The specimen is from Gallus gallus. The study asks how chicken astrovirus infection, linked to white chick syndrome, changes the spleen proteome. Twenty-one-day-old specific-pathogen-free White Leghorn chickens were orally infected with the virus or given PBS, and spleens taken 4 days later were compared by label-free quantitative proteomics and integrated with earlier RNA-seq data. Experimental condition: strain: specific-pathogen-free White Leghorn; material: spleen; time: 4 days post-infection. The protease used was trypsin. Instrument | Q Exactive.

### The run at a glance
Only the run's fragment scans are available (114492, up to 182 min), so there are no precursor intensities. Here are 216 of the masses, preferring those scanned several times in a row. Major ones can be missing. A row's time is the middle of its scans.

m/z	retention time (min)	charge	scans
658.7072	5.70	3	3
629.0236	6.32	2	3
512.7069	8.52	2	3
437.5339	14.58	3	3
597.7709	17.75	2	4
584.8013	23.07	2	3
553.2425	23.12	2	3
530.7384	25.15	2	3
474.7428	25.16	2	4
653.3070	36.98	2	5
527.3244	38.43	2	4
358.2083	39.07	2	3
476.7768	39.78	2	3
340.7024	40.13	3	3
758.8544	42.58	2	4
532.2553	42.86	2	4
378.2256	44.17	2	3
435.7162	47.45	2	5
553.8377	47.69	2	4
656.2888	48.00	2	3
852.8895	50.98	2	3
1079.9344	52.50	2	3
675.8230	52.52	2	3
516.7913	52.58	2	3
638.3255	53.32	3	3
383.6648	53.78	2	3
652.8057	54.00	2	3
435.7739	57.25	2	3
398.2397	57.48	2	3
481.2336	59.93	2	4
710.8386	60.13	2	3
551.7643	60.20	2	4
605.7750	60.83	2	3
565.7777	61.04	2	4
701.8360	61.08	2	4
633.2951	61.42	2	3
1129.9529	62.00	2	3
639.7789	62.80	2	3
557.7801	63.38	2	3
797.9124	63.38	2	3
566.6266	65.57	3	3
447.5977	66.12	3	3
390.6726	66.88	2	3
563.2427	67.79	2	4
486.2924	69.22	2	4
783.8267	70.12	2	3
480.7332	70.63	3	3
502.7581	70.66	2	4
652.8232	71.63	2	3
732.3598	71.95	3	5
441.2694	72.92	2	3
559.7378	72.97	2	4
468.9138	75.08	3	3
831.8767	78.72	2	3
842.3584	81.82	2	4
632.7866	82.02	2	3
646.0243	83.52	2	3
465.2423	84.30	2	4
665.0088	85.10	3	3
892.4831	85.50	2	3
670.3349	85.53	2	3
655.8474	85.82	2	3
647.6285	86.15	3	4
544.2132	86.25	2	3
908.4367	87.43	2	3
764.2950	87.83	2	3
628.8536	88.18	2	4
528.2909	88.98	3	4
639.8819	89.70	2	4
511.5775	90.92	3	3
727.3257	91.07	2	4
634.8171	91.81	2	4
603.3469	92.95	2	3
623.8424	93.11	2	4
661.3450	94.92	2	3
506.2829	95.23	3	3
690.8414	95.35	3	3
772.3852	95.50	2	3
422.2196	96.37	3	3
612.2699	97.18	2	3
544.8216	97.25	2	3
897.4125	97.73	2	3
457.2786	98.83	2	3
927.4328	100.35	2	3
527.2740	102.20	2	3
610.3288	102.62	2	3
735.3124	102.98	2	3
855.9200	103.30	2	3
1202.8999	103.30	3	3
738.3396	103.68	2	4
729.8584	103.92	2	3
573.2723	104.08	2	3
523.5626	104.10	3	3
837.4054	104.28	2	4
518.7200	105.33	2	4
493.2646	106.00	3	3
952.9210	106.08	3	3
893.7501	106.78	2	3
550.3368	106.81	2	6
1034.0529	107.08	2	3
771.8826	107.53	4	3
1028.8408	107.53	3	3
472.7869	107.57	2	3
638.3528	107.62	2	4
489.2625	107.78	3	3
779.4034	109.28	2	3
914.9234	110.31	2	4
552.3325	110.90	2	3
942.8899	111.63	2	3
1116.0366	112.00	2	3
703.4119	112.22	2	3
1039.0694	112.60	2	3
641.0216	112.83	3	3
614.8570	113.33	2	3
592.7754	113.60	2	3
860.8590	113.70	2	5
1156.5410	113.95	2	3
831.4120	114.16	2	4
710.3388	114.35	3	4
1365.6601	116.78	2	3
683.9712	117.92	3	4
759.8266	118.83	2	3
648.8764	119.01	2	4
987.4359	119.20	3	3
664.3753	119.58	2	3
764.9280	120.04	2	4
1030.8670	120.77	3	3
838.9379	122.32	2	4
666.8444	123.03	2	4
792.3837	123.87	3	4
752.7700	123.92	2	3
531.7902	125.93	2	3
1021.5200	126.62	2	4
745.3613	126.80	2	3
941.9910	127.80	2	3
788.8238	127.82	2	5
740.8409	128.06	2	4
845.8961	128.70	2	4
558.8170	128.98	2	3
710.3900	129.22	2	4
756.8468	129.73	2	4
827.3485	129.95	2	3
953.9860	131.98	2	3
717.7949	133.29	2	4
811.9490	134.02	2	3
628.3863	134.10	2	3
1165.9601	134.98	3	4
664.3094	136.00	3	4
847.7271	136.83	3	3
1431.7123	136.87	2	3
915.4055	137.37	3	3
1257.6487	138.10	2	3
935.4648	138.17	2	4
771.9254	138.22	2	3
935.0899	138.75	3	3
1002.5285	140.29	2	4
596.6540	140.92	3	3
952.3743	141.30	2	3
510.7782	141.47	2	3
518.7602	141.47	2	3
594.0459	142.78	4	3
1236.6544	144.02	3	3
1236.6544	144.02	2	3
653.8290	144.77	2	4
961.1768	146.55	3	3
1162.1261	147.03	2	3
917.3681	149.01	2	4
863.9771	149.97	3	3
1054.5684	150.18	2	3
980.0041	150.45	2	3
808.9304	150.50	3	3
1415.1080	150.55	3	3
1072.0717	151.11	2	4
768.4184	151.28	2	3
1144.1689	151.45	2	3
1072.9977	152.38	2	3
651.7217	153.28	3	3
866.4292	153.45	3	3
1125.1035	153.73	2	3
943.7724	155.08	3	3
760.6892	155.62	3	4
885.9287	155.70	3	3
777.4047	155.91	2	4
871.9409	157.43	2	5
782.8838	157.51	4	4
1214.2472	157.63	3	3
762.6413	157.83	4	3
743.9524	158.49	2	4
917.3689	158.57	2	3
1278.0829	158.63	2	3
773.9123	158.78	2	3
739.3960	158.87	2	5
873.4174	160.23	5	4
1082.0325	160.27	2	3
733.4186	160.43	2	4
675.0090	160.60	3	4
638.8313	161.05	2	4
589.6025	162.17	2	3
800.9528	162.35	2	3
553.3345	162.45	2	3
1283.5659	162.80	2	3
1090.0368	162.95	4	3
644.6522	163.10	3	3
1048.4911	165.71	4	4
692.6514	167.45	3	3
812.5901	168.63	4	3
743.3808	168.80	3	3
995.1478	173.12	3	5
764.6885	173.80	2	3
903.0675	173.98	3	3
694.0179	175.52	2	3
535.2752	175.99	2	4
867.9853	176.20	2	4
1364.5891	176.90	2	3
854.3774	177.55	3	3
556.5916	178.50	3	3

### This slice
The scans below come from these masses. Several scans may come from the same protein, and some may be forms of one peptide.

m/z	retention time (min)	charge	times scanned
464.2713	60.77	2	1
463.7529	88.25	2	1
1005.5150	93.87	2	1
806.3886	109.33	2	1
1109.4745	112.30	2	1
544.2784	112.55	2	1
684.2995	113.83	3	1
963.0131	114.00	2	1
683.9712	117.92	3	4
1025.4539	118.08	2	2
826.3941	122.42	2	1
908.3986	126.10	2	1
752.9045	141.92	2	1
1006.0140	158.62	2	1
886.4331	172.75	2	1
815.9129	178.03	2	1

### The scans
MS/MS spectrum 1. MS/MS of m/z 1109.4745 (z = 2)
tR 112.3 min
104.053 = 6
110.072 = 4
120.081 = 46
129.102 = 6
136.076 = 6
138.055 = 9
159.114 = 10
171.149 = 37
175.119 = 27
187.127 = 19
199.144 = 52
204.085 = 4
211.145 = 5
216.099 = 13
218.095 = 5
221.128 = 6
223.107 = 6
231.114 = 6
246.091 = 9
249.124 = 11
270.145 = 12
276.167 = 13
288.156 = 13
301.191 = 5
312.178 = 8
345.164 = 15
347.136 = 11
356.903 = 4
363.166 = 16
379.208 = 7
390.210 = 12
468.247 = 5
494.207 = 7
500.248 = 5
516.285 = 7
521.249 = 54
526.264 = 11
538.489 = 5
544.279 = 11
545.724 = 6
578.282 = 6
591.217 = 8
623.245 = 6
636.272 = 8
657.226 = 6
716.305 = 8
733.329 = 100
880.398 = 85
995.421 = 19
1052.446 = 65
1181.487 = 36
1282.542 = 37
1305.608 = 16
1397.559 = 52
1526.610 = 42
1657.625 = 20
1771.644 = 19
Assigned peaks: 175.119 is y1, 276.167 is y2, 390.210 is y3, 521.249 is y4, 636.272 is y5, 733.329 is y6, 880.398 is y7, 995.421 is y8, 1052.446 is y9, 1181.487 is y10, 1282.542 is y11, 1397.559 is y12, 1526.610 is y13, 1657.625 is y14, 199.144 is b2, 716.305 is y6-NH3, 544.279 is b5-NH3, 171.149 is a2, 216.099 is int TN, 218.095 is int NM-CO, 221.128 is int FT-CO, 231.114 is int FT-H2O, 246.091 is int NM, 249.124 is int FT, 347.136 is int TNM, 363.166 is int FTN, 494.207 is int FTNM, 104.053 is immonium M, 120.081 is immonium F
Ranked matches:
  VVFTNMEDTEGDFPDMNTR | very high, 99%
Protein: N-myc and STAT interactor (A0A8V0XYT6)

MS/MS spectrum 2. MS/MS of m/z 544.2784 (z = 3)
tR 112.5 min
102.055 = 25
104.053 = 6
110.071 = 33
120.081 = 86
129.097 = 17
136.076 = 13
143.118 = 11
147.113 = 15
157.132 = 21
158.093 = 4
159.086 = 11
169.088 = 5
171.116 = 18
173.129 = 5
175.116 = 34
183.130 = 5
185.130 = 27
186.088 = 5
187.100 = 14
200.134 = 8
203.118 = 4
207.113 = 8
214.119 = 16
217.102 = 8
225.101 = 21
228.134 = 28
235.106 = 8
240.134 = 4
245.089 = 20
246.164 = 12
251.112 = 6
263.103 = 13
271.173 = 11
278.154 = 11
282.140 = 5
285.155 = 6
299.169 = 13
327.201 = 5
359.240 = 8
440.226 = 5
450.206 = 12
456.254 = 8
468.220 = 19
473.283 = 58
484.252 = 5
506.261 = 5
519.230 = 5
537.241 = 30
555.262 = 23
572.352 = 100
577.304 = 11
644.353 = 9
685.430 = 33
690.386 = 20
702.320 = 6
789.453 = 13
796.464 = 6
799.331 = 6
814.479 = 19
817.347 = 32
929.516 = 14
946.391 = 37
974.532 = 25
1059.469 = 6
Assigned peaks: 175.116 is y1, 359.240 is y3, 473.283 is y4, 572.352 is y5, 685.430 is y6, 814.479 is y7, 225.101 is b2, 468.220 is b5, 702.320 is b7, 817.347 is b8, 946.391 is b9, 1059.469 is b10, 158.093 is y1-NH3, 456.254 is y4-NH3, 796.464 is y7-H2O, 450.206 is b5-H2O, 537.241 is b6-H2O, 799.331 is b8-H2O, 440.226 is a5, 157.132 is int IA-CO, 185.130 is int IA, 207.113 is int SF-CO, 214.119 is int VN, 228.134 is int NI, 235.106 is int SF, 263.103 is int FD, 299.169 is int NIA, 327.201 is int IVN, 102.055 is immonium E, 110.071 is immonium H, 120.081 is immonium F
Ranked matches:
  HSGSVSFDEIVNIAR | very high, 99%
Protein: Large ribosomal subunit protein uL11 (RPL12, E1BTG1)

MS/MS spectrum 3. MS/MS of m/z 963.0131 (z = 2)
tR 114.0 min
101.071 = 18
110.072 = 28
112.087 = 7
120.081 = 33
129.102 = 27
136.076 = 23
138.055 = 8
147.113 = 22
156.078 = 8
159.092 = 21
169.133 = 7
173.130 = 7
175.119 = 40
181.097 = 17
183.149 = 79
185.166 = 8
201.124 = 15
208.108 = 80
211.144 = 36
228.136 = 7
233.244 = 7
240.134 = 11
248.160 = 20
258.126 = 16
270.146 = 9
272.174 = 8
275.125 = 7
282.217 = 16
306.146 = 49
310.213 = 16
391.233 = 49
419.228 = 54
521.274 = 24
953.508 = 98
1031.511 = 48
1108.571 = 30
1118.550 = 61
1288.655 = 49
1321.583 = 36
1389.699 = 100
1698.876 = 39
Assigned peaks: 147.113 is y1, 248.160 is y2, 521.274 is y4, 1031.511 is y9, 1118.550 is y10, 1288.655 is y12, 1389.699 is y13, 129.102 is y1-H2O, 208.108 is b2-H2O, 306.146 is b3-NH3, 419.228 is b4-NH3, 101.071 is a1, 953.508 is prec-H2O^2+, 173.130 is int VT-CO, 183.149 is int PL-CO, 201.124 is int VT, 211.144 is int PL, 310.213 is int PLV, 159.092 is immonium W
Ranked matches:
  QPPLVTGISPNEGISWTK isolated at M+1 | high, 90%
Protein: Exocyst complex component 2 (EXOC2, F1P2A7)

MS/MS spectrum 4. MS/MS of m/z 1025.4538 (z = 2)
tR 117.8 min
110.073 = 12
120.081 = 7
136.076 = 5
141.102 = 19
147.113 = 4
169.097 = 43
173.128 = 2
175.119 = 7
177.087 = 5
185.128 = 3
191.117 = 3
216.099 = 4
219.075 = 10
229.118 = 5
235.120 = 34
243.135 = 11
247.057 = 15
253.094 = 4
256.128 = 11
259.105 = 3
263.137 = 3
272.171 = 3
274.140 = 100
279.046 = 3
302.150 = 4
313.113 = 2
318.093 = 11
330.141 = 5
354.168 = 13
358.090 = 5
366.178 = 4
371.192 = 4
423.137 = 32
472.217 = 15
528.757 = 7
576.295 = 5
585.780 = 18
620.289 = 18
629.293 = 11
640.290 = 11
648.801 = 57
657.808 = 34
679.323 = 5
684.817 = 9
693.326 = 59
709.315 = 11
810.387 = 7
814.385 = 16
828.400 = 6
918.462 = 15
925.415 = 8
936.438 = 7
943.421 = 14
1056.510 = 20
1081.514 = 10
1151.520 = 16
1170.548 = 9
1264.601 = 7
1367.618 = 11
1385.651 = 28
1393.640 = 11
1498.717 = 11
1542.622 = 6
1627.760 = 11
Assigned peaks: 177.087 is y2, 274.140 is y3, 423.137 is y4, 235.120 is b2, 828.400 is b7, 943.421 is b8, 1056.510 is b9, 528.757 is b9^2+, 1170.548 is b10, 585.780 is b10^2+, 629.293 is b11^2+, 657.808 is b12^2+, 1385.651 is b13, 693.326 is b13^2+, 1498.717 is b14, 1627.760 is b15, 814.385 is b15^2+, 256.128 is y3-H2O, 354.168 is b3-H2O, 810.387 is b7-H2O, 925.415 is b8-H2O, 620.289 is b11-H2O^2+, 648.801 is b12-H2O^2+, 1367.618 is b13-H2O, 684.817 is b13-NH3^2+, 141.102 is int PA-CO, 169.097 is int PA, 185.128 is int AI, 216.099 is int SGA, 229.118 is int DI, 243.135 is int IE, 247.057 is int C(+45.99)P, 253.094 is int HD, 259.105 is int NSG, 279.046 is int EC(+45.99), 318.093 is int C(+45.99)PA, 330.141 is int NSGA, 366.178 is int HDI, 371.192 is int GAIE, 110.073 is immonium H
Ranked matches:
  HPHDIIDDINSGAIEC(+45.99)PAS | very high, 99%
Protein: Large ribosomal subunit protein uL11 (RPL12, E1BTG1)

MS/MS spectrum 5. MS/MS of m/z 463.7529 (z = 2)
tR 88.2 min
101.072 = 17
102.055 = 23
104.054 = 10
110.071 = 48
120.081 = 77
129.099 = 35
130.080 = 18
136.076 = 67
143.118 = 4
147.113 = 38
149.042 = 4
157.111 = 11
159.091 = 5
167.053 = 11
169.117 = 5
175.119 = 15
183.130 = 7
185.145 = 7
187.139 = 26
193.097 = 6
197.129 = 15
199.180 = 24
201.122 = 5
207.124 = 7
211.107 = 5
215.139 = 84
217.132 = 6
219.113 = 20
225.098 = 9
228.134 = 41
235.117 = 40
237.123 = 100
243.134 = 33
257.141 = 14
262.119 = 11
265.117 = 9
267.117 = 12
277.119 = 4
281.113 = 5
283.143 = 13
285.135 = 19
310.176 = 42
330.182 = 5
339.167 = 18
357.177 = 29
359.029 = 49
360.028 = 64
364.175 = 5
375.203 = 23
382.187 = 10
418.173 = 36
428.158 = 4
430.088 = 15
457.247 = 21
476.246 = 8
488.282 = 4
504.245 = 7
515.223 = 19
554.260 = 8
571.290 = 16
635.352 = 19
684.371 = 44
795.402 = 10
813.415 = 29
Assigned peaks: 147.113 is y1, 310.176 is y2, 457.247 is y3, 571.290 is y4, 684.371 is y5, 813.415 is y6, 243.134 is b2, 554.260 is y4-NH3, 795.402 is y6-H2O, 215.139 is a2, 339.167 is int ELN-H2O, 357.177 is int ELN, 375.203 is int LNF, 504.245 is int ELNF, 102.055 is immonium E, 120.081 is immonium F, 136.076 is immonium Y
Ranked matches:
  LELNFYK | very high, 99%
Protein: N-myc and STAT interactor (A0A8V0XYT6)

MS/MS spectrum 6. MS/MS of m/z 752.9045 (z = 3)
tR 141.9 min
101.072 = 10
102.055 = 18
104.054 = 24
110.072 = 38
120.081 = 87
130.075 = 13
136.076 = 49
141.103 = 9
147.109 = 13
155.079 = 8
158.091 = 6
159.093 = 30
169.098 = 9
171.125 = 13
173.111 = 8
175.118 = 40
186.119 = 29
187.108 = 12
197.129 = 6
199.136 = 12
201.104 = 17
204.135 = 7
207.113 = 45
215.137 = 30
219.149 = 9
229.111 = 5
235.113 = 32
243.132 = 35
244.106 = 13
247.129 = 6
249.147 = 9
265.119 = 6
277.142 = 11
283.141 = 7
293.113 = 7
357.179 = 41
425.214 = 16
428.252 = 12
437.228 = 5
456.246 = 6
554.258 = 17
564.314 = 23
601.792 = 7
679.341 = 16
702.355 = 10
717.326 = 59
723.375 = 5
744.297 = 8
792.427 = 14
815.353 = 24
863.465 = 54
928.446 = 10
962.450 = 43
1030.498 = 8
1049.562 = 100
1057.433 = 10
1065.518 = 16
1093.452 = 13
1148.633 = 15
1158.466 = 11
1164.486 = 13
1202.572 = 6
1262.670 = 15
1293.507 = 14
Assigned peaks: none
Ranked matches: unknown

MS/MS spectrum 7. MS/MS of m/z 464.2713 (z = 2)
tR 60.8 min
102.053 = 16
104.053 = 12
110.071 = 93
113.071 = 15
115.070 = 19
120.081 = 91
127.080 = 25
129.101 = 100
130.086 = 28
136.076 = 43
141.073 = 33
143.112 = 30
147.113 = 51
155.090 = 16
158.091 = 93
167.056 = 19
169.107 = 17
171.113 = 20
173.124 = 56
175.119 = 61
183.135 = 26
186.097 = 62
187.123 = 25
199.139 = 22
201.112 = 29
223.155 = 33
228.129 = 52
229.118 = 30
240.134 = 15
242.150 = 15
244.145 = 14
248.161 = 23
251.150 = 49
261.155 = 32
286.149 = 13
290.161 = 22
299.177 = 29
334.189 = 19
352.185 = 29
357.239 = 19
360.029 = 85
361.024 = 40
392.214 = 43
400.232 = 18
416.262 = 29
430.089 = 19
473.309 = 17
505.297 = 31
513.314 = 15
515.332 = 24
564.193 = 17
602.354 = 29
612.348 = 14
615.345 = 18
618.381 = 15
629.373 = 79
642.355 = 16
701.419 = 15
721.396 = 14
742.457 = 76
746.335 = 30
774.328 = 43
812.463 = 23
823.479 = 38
Assigned peaks: 175.119 is y1, 416.262 is y3, 515.332 is y4, 629.373 is y5, 742.457 is y6, 286.149 is y2-NH3, 612.348 is y5-NH3, 158.091 is a2
Ranked matches:
  NALNVLQR | high, 90%
Protein: Exocyst complex component 2 (EXOC2, F1P2A7)

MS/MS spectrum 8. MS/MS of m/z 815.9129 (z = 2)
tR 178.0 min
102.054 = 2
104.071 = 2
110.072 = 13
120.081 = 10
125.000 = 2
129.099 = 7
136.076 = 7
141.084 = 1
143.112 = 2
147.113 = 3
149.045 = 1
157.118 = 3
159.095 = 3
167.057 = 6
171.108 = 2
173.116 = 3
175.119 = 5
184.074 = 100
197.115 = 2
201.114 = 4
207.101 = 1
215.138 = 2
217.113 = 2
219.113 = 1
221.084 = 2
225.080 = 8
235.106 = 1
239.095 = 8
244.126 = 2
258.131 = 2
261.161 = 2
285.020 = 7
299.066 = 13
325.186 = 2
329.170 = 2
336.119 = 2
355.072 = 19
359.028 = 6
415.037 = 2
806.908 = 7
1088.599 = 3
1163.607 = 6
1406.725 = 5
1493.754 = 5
Assigned peaks: 175.119 is y1, 1163.607 is y10, 1406.725 is y13, 1493.754 is y14, 806.908 is prec-H2O^2+, 102.054 is immonium E, 110.072 is immonium H, 120.081 is immonium F
Ranked matches:
  HSGSVSFDEIVNIAR | high, 90%
Protein: Large ribosomal subunit protein uL11 (RPL12, E1BTG1)

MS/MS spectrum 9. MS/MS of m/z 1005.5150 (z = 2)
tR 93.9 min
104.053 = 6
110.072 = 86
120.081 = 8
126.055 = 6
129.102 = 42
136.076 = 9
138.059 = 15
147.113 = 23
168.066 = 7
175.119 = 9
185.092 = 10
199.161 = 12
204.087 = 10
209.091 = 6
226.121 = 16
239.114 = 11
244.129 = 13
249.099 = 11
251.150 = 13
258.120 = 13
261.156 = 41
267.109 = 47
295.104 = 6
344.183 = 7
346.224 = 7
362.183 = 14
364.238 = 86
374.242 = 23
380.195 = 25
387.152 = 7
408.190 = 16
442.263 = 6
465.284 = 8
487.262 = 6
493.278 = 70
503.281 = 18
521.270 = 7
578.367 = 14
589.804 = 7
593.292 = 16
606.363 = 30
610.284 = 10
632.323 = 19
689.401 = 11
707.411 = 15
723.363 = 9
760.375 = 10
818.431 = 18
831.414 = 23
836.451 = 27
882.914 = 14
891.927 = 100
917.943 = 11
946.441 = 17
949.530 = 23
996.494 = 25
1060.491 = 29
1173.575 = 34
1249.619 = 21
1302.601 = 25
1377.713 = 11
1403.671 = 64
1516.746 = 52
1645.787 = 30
Assigned peaks: 147.113 is y1, 261.156 is y2, 374.242 is y3, 503.281 is y4, 632.323 is y5, 760.375 is y6, 831.414 is y7, 946.441 is y8, 1060.491 is y9, 1173.575 is y10, 1302.601 is y11, 1403.671 is y12, 1516.746 is y13, 1645.787 is y14, 891.927 is y15^2+, 364.238 is b3, 493.278 is b4, 606.363 is b5, 707.411 is b6, 836.451 is b7, 949.530 is b8, 589.804 is b10^2+, 1249.619 is b11, 1377.713 is b12, 129.102 is y1-H2O, 244.129 is y2-NH3, 882.914 is y15-H2O^2+, 346.224 is b3-H2O, 689.401 is b6-H2O, 818.431 is b7-H2O, 465.284 is a4, 578.367 is a5, 996.494 is prec-NH3^2+, 239.114 is int HE-CO, 249.099 is int HE-H2O, 251.150 is int LH, 267.109 is int HE, 344.183 is int ELT, 362.183 is int LHE-H2O, 380.195 is int LHE, 387.152 is int QEE, 110.072 is immonium H
Ranked matches:
  ILHELTELNDAQEELNK isolated at M+1 | very high, 99%
Protein: N-myc and STAT interactor (A0A8V0XYT6)

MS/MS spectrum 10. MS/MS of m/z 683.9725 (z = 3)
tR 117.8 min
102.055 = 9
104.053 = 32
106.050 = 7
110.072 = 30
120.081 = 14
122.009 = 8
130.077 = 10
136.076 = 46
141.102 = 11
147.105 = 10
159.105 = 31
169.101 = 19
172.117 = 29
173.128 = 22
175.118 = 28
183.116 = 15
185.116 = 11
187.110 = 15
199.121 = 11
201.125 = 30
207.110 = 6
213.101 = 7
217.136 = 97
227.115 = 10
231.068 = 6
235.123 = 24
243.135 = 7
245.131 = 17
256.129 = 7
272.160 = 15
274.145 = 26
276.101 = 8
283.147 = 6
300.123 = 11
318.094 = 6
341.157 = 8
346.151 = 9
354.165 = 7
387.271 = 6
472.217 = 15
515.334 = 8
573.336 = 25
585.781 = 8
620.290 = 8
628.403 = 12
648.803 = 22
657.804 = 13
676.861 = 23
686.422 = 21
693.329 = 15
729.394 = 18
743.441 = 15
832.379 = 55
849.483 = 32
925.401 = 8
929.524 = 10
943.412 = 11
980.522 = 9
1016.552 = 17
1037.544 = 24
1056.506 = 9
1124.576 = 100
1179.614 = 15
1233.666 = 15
Same neutral mass as scan 4, in a different charge state and at about the same time. Shared peaks include scan 4's b2, b8, b9, b10^2+, b12^2+, b13^2+ and y3.
Assigned peaks: 106.050 is y1, 274.145 is y3, 235.123 is b2, 943.412 is b8, 472.217 is b8^2+, 1056.506 is b9, 585.781 is b10^2+, 657.804 is b12^2+, 693.329 is b13^2+, 256.129 is y3-H2O, 354.165 is b3-H2O, 925.401 is b8-H2O, 620.290 is b11-H2O^2+, 648.803 is b12-H2O^2+, 102.055 is immonium E, 110.072 is immonium H
Ranked matches:
  HPHDIIDDINSGAIEC(+45.99)PAS | high, 90%
Protein: Large ribosomal subunit protein uL11 (RPL12, E1BTG1)

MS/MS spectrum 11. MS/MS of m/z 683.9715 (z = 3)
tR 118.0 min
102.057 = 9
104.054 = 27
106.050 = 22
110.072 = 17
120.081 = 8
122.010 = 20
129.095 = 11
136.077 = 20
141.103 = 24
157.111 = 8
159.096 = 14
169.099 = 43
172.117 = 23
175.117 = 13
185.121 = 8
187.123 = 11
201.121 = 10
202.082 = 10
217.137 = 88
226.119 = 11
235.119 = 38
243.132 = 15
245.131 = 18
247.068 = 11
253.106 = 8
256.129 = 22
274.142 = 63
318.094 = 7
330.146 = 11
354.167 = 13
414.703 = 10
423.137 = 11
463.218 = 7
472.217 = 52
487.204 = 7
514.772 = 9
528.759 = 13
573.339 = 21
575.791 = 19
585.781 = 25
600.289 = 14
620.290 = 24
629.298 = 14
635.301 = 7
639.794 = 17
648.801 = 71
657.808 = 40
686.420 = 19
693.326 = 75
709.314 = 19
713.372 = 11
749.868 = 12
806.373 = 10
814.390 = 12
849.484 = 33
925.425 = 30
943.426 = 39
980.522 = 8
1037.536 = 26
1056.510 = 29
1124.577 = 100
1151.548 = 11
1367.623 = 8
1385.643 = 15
Same neutral mass as scan 4, in a different charge state and at about the same time. The peaks in common include scan 4's b10^2+, b11^2+, b12^2+, b13, b13^2+, b15^2+, y3 and y4.
Assigned peaks: 106.050 is y1, 274.142 is y3, 423.137 is y4, 235.119 is b2, 487.204 is b4, 600.289 is b5, 713.372 is b6, 414.703 is b7^2+, 943.426 is b8, 472.217 is b8^2+, 1056.510 is b9, 528.759 is b9^2+, 585.781 is b10^2+, 629.298 is b11^2+, 657.808 is b12^2+, 1385.643 is b13, 693.326 is b13^2+, 749.868 is b14^2+, 814.390 is b15^2+, 256.129 is y3-H2O, 354.167 is b3-H2O, 925.425 is b8-H2O, 620.290 is b11-H2O^2+, 648.801 is b12-H2O^2+, 1367.623 is b13-H2O, 202.082 is int NS, 243.132 is int IE, 318.094 is int C(+45.99)PA, 110.072 is immonium H
Ranked matches:
  HPHDIIDDINSGAIEC(+45.99)PAS | very high, 99%
Protein: Large ribosomal subunit protein uL11 (RPL12, E1BTG1)

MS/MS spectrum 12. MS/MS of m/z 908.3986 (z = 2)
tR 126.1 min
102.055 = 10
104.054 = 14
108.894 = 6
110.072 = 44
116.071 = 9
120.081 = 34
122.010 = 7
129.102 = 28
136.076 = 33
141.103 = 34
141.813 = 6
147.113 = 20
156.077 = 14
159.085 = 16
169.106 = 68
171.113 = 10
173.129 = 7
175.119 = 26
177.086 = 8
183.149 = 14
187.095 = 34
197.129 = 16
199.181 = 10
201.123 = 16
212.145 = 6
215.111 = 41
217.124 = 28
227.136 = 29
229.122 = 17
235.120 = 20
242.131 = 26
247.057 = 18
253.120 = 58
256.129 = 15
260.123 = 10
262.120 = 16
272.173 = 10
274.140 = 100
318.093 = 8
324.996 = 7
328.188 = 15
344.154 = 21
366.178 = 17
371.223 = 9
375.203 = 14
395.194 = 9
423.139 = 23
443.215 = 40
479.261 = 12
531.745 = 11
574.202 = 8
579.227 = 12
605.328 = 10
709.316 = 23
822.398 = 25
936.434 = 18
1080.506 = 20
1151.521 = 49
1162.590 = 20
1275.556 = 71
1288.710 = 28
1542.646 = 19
Relative to scan 11, this peptide measures about 234.11 Da lighter. The peaks in common include that scan's y3 and y4. Moved by the same mass: that scan's b5 to 366.178 (b3 here), b6 to 479.261 (b4 here), b8 to 709.316 (b6 here), b9 to 822.398 (b7 here), b13 to 1151.521 (b11 here).
Assigned peaks: 177.086 is y2, 274.140 is y3, 423.139 is y4, 366.178 is b3, 479.261 is b4, 709.316 is b6, 822.398 is b7, 936.434 is b8, 1080.506 is b10, 1151.521 is b11, 1542.646 is b14, 256.129 is y3-H2O, 531.745 is b10-H2O^2+, 318.093 is int C(+45.99)PA, 102.055 is immonium E, 110.072 is immonium H
Ranked matches:
  HDIIDDINSGAIEC(+45.99)PAS | very high, 99%
Protein: Large ribosomal subunit protein uL11 (RPL12, E1BTG1)

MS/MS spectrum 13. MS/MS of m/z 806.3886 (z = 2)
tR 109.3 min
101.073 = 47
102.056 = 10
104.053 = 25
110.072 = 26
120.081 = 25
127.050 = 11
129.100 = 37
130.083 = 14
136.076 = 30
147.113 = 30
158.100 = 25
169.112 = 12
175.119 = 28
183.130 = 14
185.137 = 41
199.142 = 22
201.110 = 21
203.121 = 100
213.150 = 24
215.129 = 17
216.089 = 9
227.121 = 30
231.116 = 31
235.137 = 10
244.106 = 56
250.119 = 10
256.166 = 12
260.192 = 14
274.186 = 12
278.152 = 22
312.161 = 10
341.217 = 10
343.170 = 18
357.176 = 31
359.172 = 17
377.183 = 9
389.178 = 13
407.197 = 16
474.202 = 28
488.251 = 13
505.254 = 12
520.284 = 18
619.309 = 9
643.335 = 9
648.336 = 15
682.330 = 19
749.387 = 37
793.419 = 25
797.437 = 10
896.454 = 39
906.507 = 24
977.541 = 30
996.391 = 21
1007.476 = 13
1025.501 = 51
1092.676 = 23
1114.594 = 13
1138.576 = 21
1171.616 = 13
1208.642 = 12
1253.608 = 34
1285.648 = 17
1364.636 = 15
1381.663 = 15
Assigned peaks: 147.113 is y1, 278.152 is y2, 407.197 is y3, 520.284 is y4, 648.336 is y5, 749.387 is y6, 896.454 is y7, 1025.501 is y8, 1138.576 is y9, 1253.608 is y10, 1381.663 is y11, 231.116 is b2, 359.172 is b3, 474.202 is b4, 1007.476 is y8-H2O, 1364.636 is y11-NH3, 682.330 is y11-H2O^2+, 203.121 is a2, 357.176 is int QDI, 377.183 is int FTQ, 102.056 is immonium E, 104.053 is immonium M, 120.081 is immonium F
Ranked matches:
  MVQDIEFTQIEMK | very high, 99%
Protein: Charged multivesicular body protein 6 (CHMP6, Q5ZL55)
Probable second peptide in the scan: LVINGHAITIFQER, charge 2, m/z 805.95; its peaks: 175.119 is y1, 793.419 is y6, 906.507 is y7, 977.541 is y8, 1114.594 is y9, 1171.616 is y10

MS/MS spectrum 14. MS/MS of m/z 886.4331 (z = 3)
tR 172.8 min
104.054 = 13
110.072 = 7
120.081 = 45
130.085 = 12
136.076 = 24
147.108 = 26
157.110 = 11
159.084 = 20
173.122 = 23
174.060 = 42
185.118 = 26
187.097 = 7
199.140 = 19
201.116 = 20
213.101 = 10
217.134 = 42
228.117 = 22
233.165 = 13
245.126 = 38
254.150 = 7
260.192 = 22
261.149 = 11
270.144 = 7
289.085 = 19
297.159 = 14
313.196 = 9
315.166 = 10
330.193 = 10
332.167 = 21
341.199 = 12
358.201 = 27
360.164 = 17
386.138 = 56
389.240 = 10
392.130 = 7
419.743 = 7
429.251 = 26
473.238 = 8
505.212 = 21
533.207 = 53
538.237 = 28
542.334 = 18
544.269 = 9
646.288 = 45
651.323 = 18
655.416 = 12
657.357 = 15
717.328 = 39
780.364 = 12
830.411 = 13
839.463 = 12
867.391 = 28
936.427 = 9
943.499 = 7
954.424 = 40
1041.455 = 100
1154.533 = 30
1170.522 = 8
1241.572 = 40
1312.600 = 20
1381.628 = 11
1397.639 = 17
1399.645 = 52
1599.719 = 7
Assigned peaks: none
Ranked matches: no peptide assigned

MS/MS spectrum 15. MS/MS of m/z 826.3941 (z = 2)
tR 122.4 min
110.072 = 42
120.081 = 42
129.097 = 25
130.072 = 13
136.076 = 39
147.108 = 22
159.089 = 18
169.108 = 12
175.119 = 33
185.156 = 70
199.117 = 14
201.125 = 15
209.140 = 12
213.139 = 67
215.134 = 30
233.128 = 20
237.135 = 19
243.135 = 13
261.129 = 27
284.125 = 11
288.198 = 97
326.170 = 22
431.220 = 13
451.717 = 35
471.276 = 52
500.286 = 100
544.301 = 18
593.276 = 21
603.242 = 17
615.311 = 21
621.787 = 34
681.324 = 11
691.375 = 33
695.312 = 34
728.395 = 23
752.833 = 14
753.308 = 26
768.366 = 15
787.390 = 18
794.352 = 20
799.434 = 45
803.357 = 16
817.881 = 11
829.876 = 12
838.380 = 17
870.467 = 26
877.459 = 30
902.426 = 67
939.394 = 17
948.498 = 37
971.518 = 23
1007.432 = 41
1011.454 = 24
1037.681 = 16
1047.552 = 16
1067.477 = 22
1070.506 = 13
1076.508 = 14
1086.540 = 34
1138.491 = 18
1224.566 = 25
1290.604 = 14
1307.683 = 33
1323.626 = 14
Assigned peaks: 175.119 is y1, 753.308 is y7, 939.394 is y9, 1067.477 is y10, 1138.491 is y11, 243.135 is b2, 817.881 is prec-NH3^2+
Ranked matches:
  EILGTAQSVGC(+45.99)SIDGR | high, 90%
Protein: Large ribosomal subunit protein uL11 (RPL12, E1BTG1)

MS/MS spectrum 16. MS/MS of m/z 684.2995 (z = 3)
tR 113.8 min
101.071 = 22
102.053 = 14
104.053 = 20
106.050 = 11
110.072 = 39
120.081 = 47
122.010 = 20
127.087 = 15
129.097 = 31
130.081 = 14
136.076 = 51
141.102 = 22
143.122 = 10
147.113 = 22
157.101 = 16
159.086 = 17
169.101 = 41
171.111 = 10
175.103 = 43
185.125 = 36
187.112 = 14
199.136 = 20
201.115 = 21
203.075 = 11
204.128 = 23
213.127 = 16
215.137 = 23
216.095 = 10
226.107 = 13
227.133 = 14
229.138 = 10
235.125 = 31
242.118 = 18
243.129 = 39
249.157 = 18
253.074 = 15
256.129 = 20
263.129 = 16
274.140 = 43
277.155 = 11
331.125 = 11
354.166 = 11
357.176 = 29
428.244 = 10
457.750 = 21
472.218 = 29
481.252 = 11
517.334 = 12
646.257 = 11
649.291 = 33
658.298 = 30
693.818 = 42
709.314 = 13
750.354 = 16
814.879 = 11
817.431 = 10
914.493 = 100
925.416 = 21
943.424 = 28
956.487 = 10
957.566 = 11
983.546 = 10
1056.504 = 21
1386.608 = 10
Against scan 10, this peptide measures about 0.98 Da heavier. The peaks in common include scan 10's b8, b8^2+, b9, y1 and y3. Shifted by that mass, divided by the ion's charge: scan 10's b12^2+ to 658.298, b13^2+ to 693.818.
Assigned peaks: 106.050 is y1, 274.140 is y3, 943.424 is b8, 472.218 is b8^2+, 1056.504 is b9, 658.298 is b12^2+, 1386.608 is b13, 693.818 is b13^2+, 750.354 is b14^2+, 814.879 is b15^2+, 256.129 is y3-H2O, 354.166 is b3-H2O, 925.416 is b8-H2O, 649.291 is b12-H2O^2+, 216.095 is int SGA, 331.125 is int N(+0.98)SGA, 102.053 is immonium E, 110.072 is immonium H
Ranked matches:
  HPHDIIDDIN(+0.98)SGAIEC(+45.99)PAS | high, 85%
  other | very low, 15%
Protein: Large ribosomal subunit protein uL11 (RPL12, E1BTG1)

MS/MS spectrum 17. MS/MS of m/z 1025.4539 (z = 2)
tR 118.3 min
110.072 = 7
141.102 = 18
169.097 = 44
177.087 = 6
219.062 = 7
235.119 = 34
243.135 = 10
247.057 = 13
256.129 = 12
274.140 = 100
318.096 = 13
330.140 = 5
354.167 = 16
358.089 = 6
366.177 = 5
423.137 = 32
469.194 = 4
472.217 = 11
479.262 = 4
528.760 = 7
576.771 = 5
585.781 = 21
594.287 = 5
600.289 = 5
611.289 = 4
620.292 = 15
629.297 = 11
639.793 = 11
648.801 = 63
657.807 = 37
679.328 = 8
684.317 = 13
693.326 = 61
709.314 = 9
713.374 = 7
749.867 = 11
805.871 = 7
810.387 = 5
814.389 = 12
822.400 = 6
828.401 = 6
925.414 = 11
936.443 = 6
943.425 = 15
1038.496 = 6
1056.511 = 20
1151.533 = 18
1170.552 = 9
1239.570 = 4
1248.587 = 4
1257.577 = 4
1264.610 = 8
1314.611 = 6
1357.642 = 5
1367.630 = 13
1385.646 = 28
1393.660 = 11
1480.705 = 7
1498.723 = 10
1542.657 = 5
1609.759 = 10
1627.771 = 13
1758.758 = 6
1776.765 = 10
Same precursor as scan 4. Shared peaks include that scan's b13, b13^2+, b14, b15, b15^2+, y2, y3 and y4.
Assigned peaks: 177.087 is y2, 274.140 is y3, 423.137 is y4, 235.119 is b2, 600.289 is b5, 713.374 is b6, 828.401 is b7, 943.425 is b8, 1056.511 is b9, 528.760 is b9^2+, 1170.552 is b10, 585.781 is b10^2+, 1257.577 is b11, 629.297 is b11^2+, 1314.611 is b12, 657.807 is b12^2+, 1385.646 is b13, 693.326 is b13^2+, 1498.723 is b14, 749.867 is b14^2+, 1627.771 is b15, 814.389 is b15^2+, 1776.765 is b16, 256.129 is y3-H2O, 354.167 is b3-H2O, 469.194 is b4-H2O, 810.387 is b7-H2O, 925.414 is b8-H2O, 1038.496 is b9-H2O, 576.771 is b10-H2O^2+, 1239.570 is b11-H2O, 620.292 is b11-H2O^2+, 648.801 is b12-H2O^2+, 1367.630 is b13-H2O, 684.317 is b13-H2O^2+, 1480.705 is b14-H2O, 1609.759 is b15-H2O, 805.871 is b15-NH3^2+, 1758.758 is b16-H2O, 1357.642 is a13, 141.102 is int PA-CO, 169.097 is int PA, 219.062 is int C(+45.99)P-CO, 243.135 is int IE, 247.057 is int C(+45.99)P, 318.096 is int C(+45.99)PA, 330.140 is int NSGA, 366.177 is int HDI, 479.262 is int HDII, 110.072 is immonium H
Ranked matches:
  HPHDIIDDINSGAIEC(+45.99)PAS | very high, 99%
Protein: Large ribosomal subunit protein uL11 (RPL12, E1BTG1)

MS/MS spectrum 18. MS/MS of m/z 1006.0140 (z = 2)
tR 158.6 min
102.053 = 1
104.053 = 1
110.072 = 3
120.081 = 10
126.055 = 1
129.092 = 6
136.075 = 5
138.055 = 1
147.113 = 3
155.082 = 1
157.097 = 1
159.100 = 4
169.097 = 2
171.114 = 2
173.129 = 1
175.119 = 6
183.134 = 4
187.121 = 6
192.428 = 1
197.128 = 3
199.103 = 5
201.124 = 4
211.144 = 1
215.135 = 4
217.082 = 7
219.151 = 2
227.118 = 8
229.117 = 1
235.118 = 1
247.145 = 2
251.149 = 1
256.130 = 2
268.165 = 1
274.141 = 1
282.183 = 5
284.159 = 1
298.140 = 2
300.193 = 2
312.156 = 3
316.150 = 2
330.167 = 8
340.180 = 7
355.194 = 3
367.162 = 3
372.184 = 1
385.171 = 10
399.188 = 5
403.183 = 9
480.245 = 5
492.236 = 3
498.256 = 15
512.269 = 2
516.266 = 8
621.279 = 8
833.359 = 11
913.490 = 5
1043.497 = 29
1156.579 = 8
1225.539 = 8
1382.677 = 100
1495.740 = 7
Assigned peaks: 175.119 is y1, 492.236 is y3, 621.279 is y4, 833.359 is y6, 1043.497 is y8, 1156.579 is y9, 1382.677 is y11, 201.124 is b2, 300.193 is b3, 516.266 is b5, 282.183 is b3-H2O, 498.256 is b5-H2O, 173.129 is a2, 211.144 is int IP, 217.082 is int SE, 256.130 is int SVS-H2O, 274.141 is int SVS, 298.140 is int VSE-H2O, 312.156 is int SEI-H2O, 316.150 is int VSE, 330.167 is int SEI, 403.183 is int SVSE, 104.053 is immonium M
Ranked matches:
  ISVSEIPELPIPDEWMR | very high, 99%
Protein: N-myc and STAT interactor (A0A8V0XYT6)

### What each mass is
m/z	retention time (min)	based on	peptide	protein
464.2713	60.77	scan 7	NALNVLQR	EXOC2
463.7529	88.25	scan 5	LELNFYK	N-myc and STAT interactor (A0A8V0XYT6)
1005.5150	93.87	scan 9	ILHELTELNDAQEELNK isolated at M+1	N-myc and STAT interactor (A0A8V0XYT6)
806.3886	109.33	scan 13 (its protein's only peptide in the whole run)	MVQDIEFTQIEMK	CHMP6 (rests on one peptide)
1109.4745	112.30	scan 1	VVFTNMEDTEGDFPDMNTR	N-myc and STAT interactor (A0A8V0XYT6)
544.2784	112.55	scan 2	HSGSVSFDEIVNIAR	RPL12
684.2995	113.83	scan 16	HPHDIIDDIN(+0.98)SGAIEC(+45.99)PAS	RPL12
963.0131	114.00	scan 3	QPPLVTGISPNEGISWTK isolated at M+1	EXOC2
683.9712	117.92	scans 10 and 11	HPHDIIDDINSGAIEC(+45.99)PAS	RPL12
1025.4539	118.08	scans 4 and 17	HPHDIIDDINSGAIEC(+45.99)PAS	RPL12
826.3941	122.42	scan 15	EILGTAQSVGC(+45.99)SIDGR	RPL12
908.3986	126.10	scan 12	HDIIDDINSGAIEC(+45.99)PAS	RPL12
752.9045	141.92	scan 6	unlabelled	-
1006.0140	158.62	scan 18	ISVSEIPELPIPDEWMR	N-myc and STAT interactor (A0A8V0XYT6)
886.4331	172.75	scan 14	unlabelled	-
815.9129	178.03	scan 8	HSGSVSFDEIVNIAR	RPL12

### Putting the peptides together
- Scans 1, 5, 9 and 18: 4 peptides of N-myc and STAT interactor (A0A8V0XYT6). These scans cover residues 68-84, 140-158, 251-267 and 270-276 of its 402 residues.
- Scans 2, 4, 8, 10, 11, 12, 15, 16 and 17: 4 peptides of Large ribosomal subunit protein uL11 (RPL12, E1BTG1). These scans cover residues 100-114 and 131-165 of its 165 residues.
- Scans 3 and 7: 2 peptides of Exocyst complex component 2 (EXOC2, F1P2A7). These scans cover residues 6-23 and 272-279 of its 925 residues.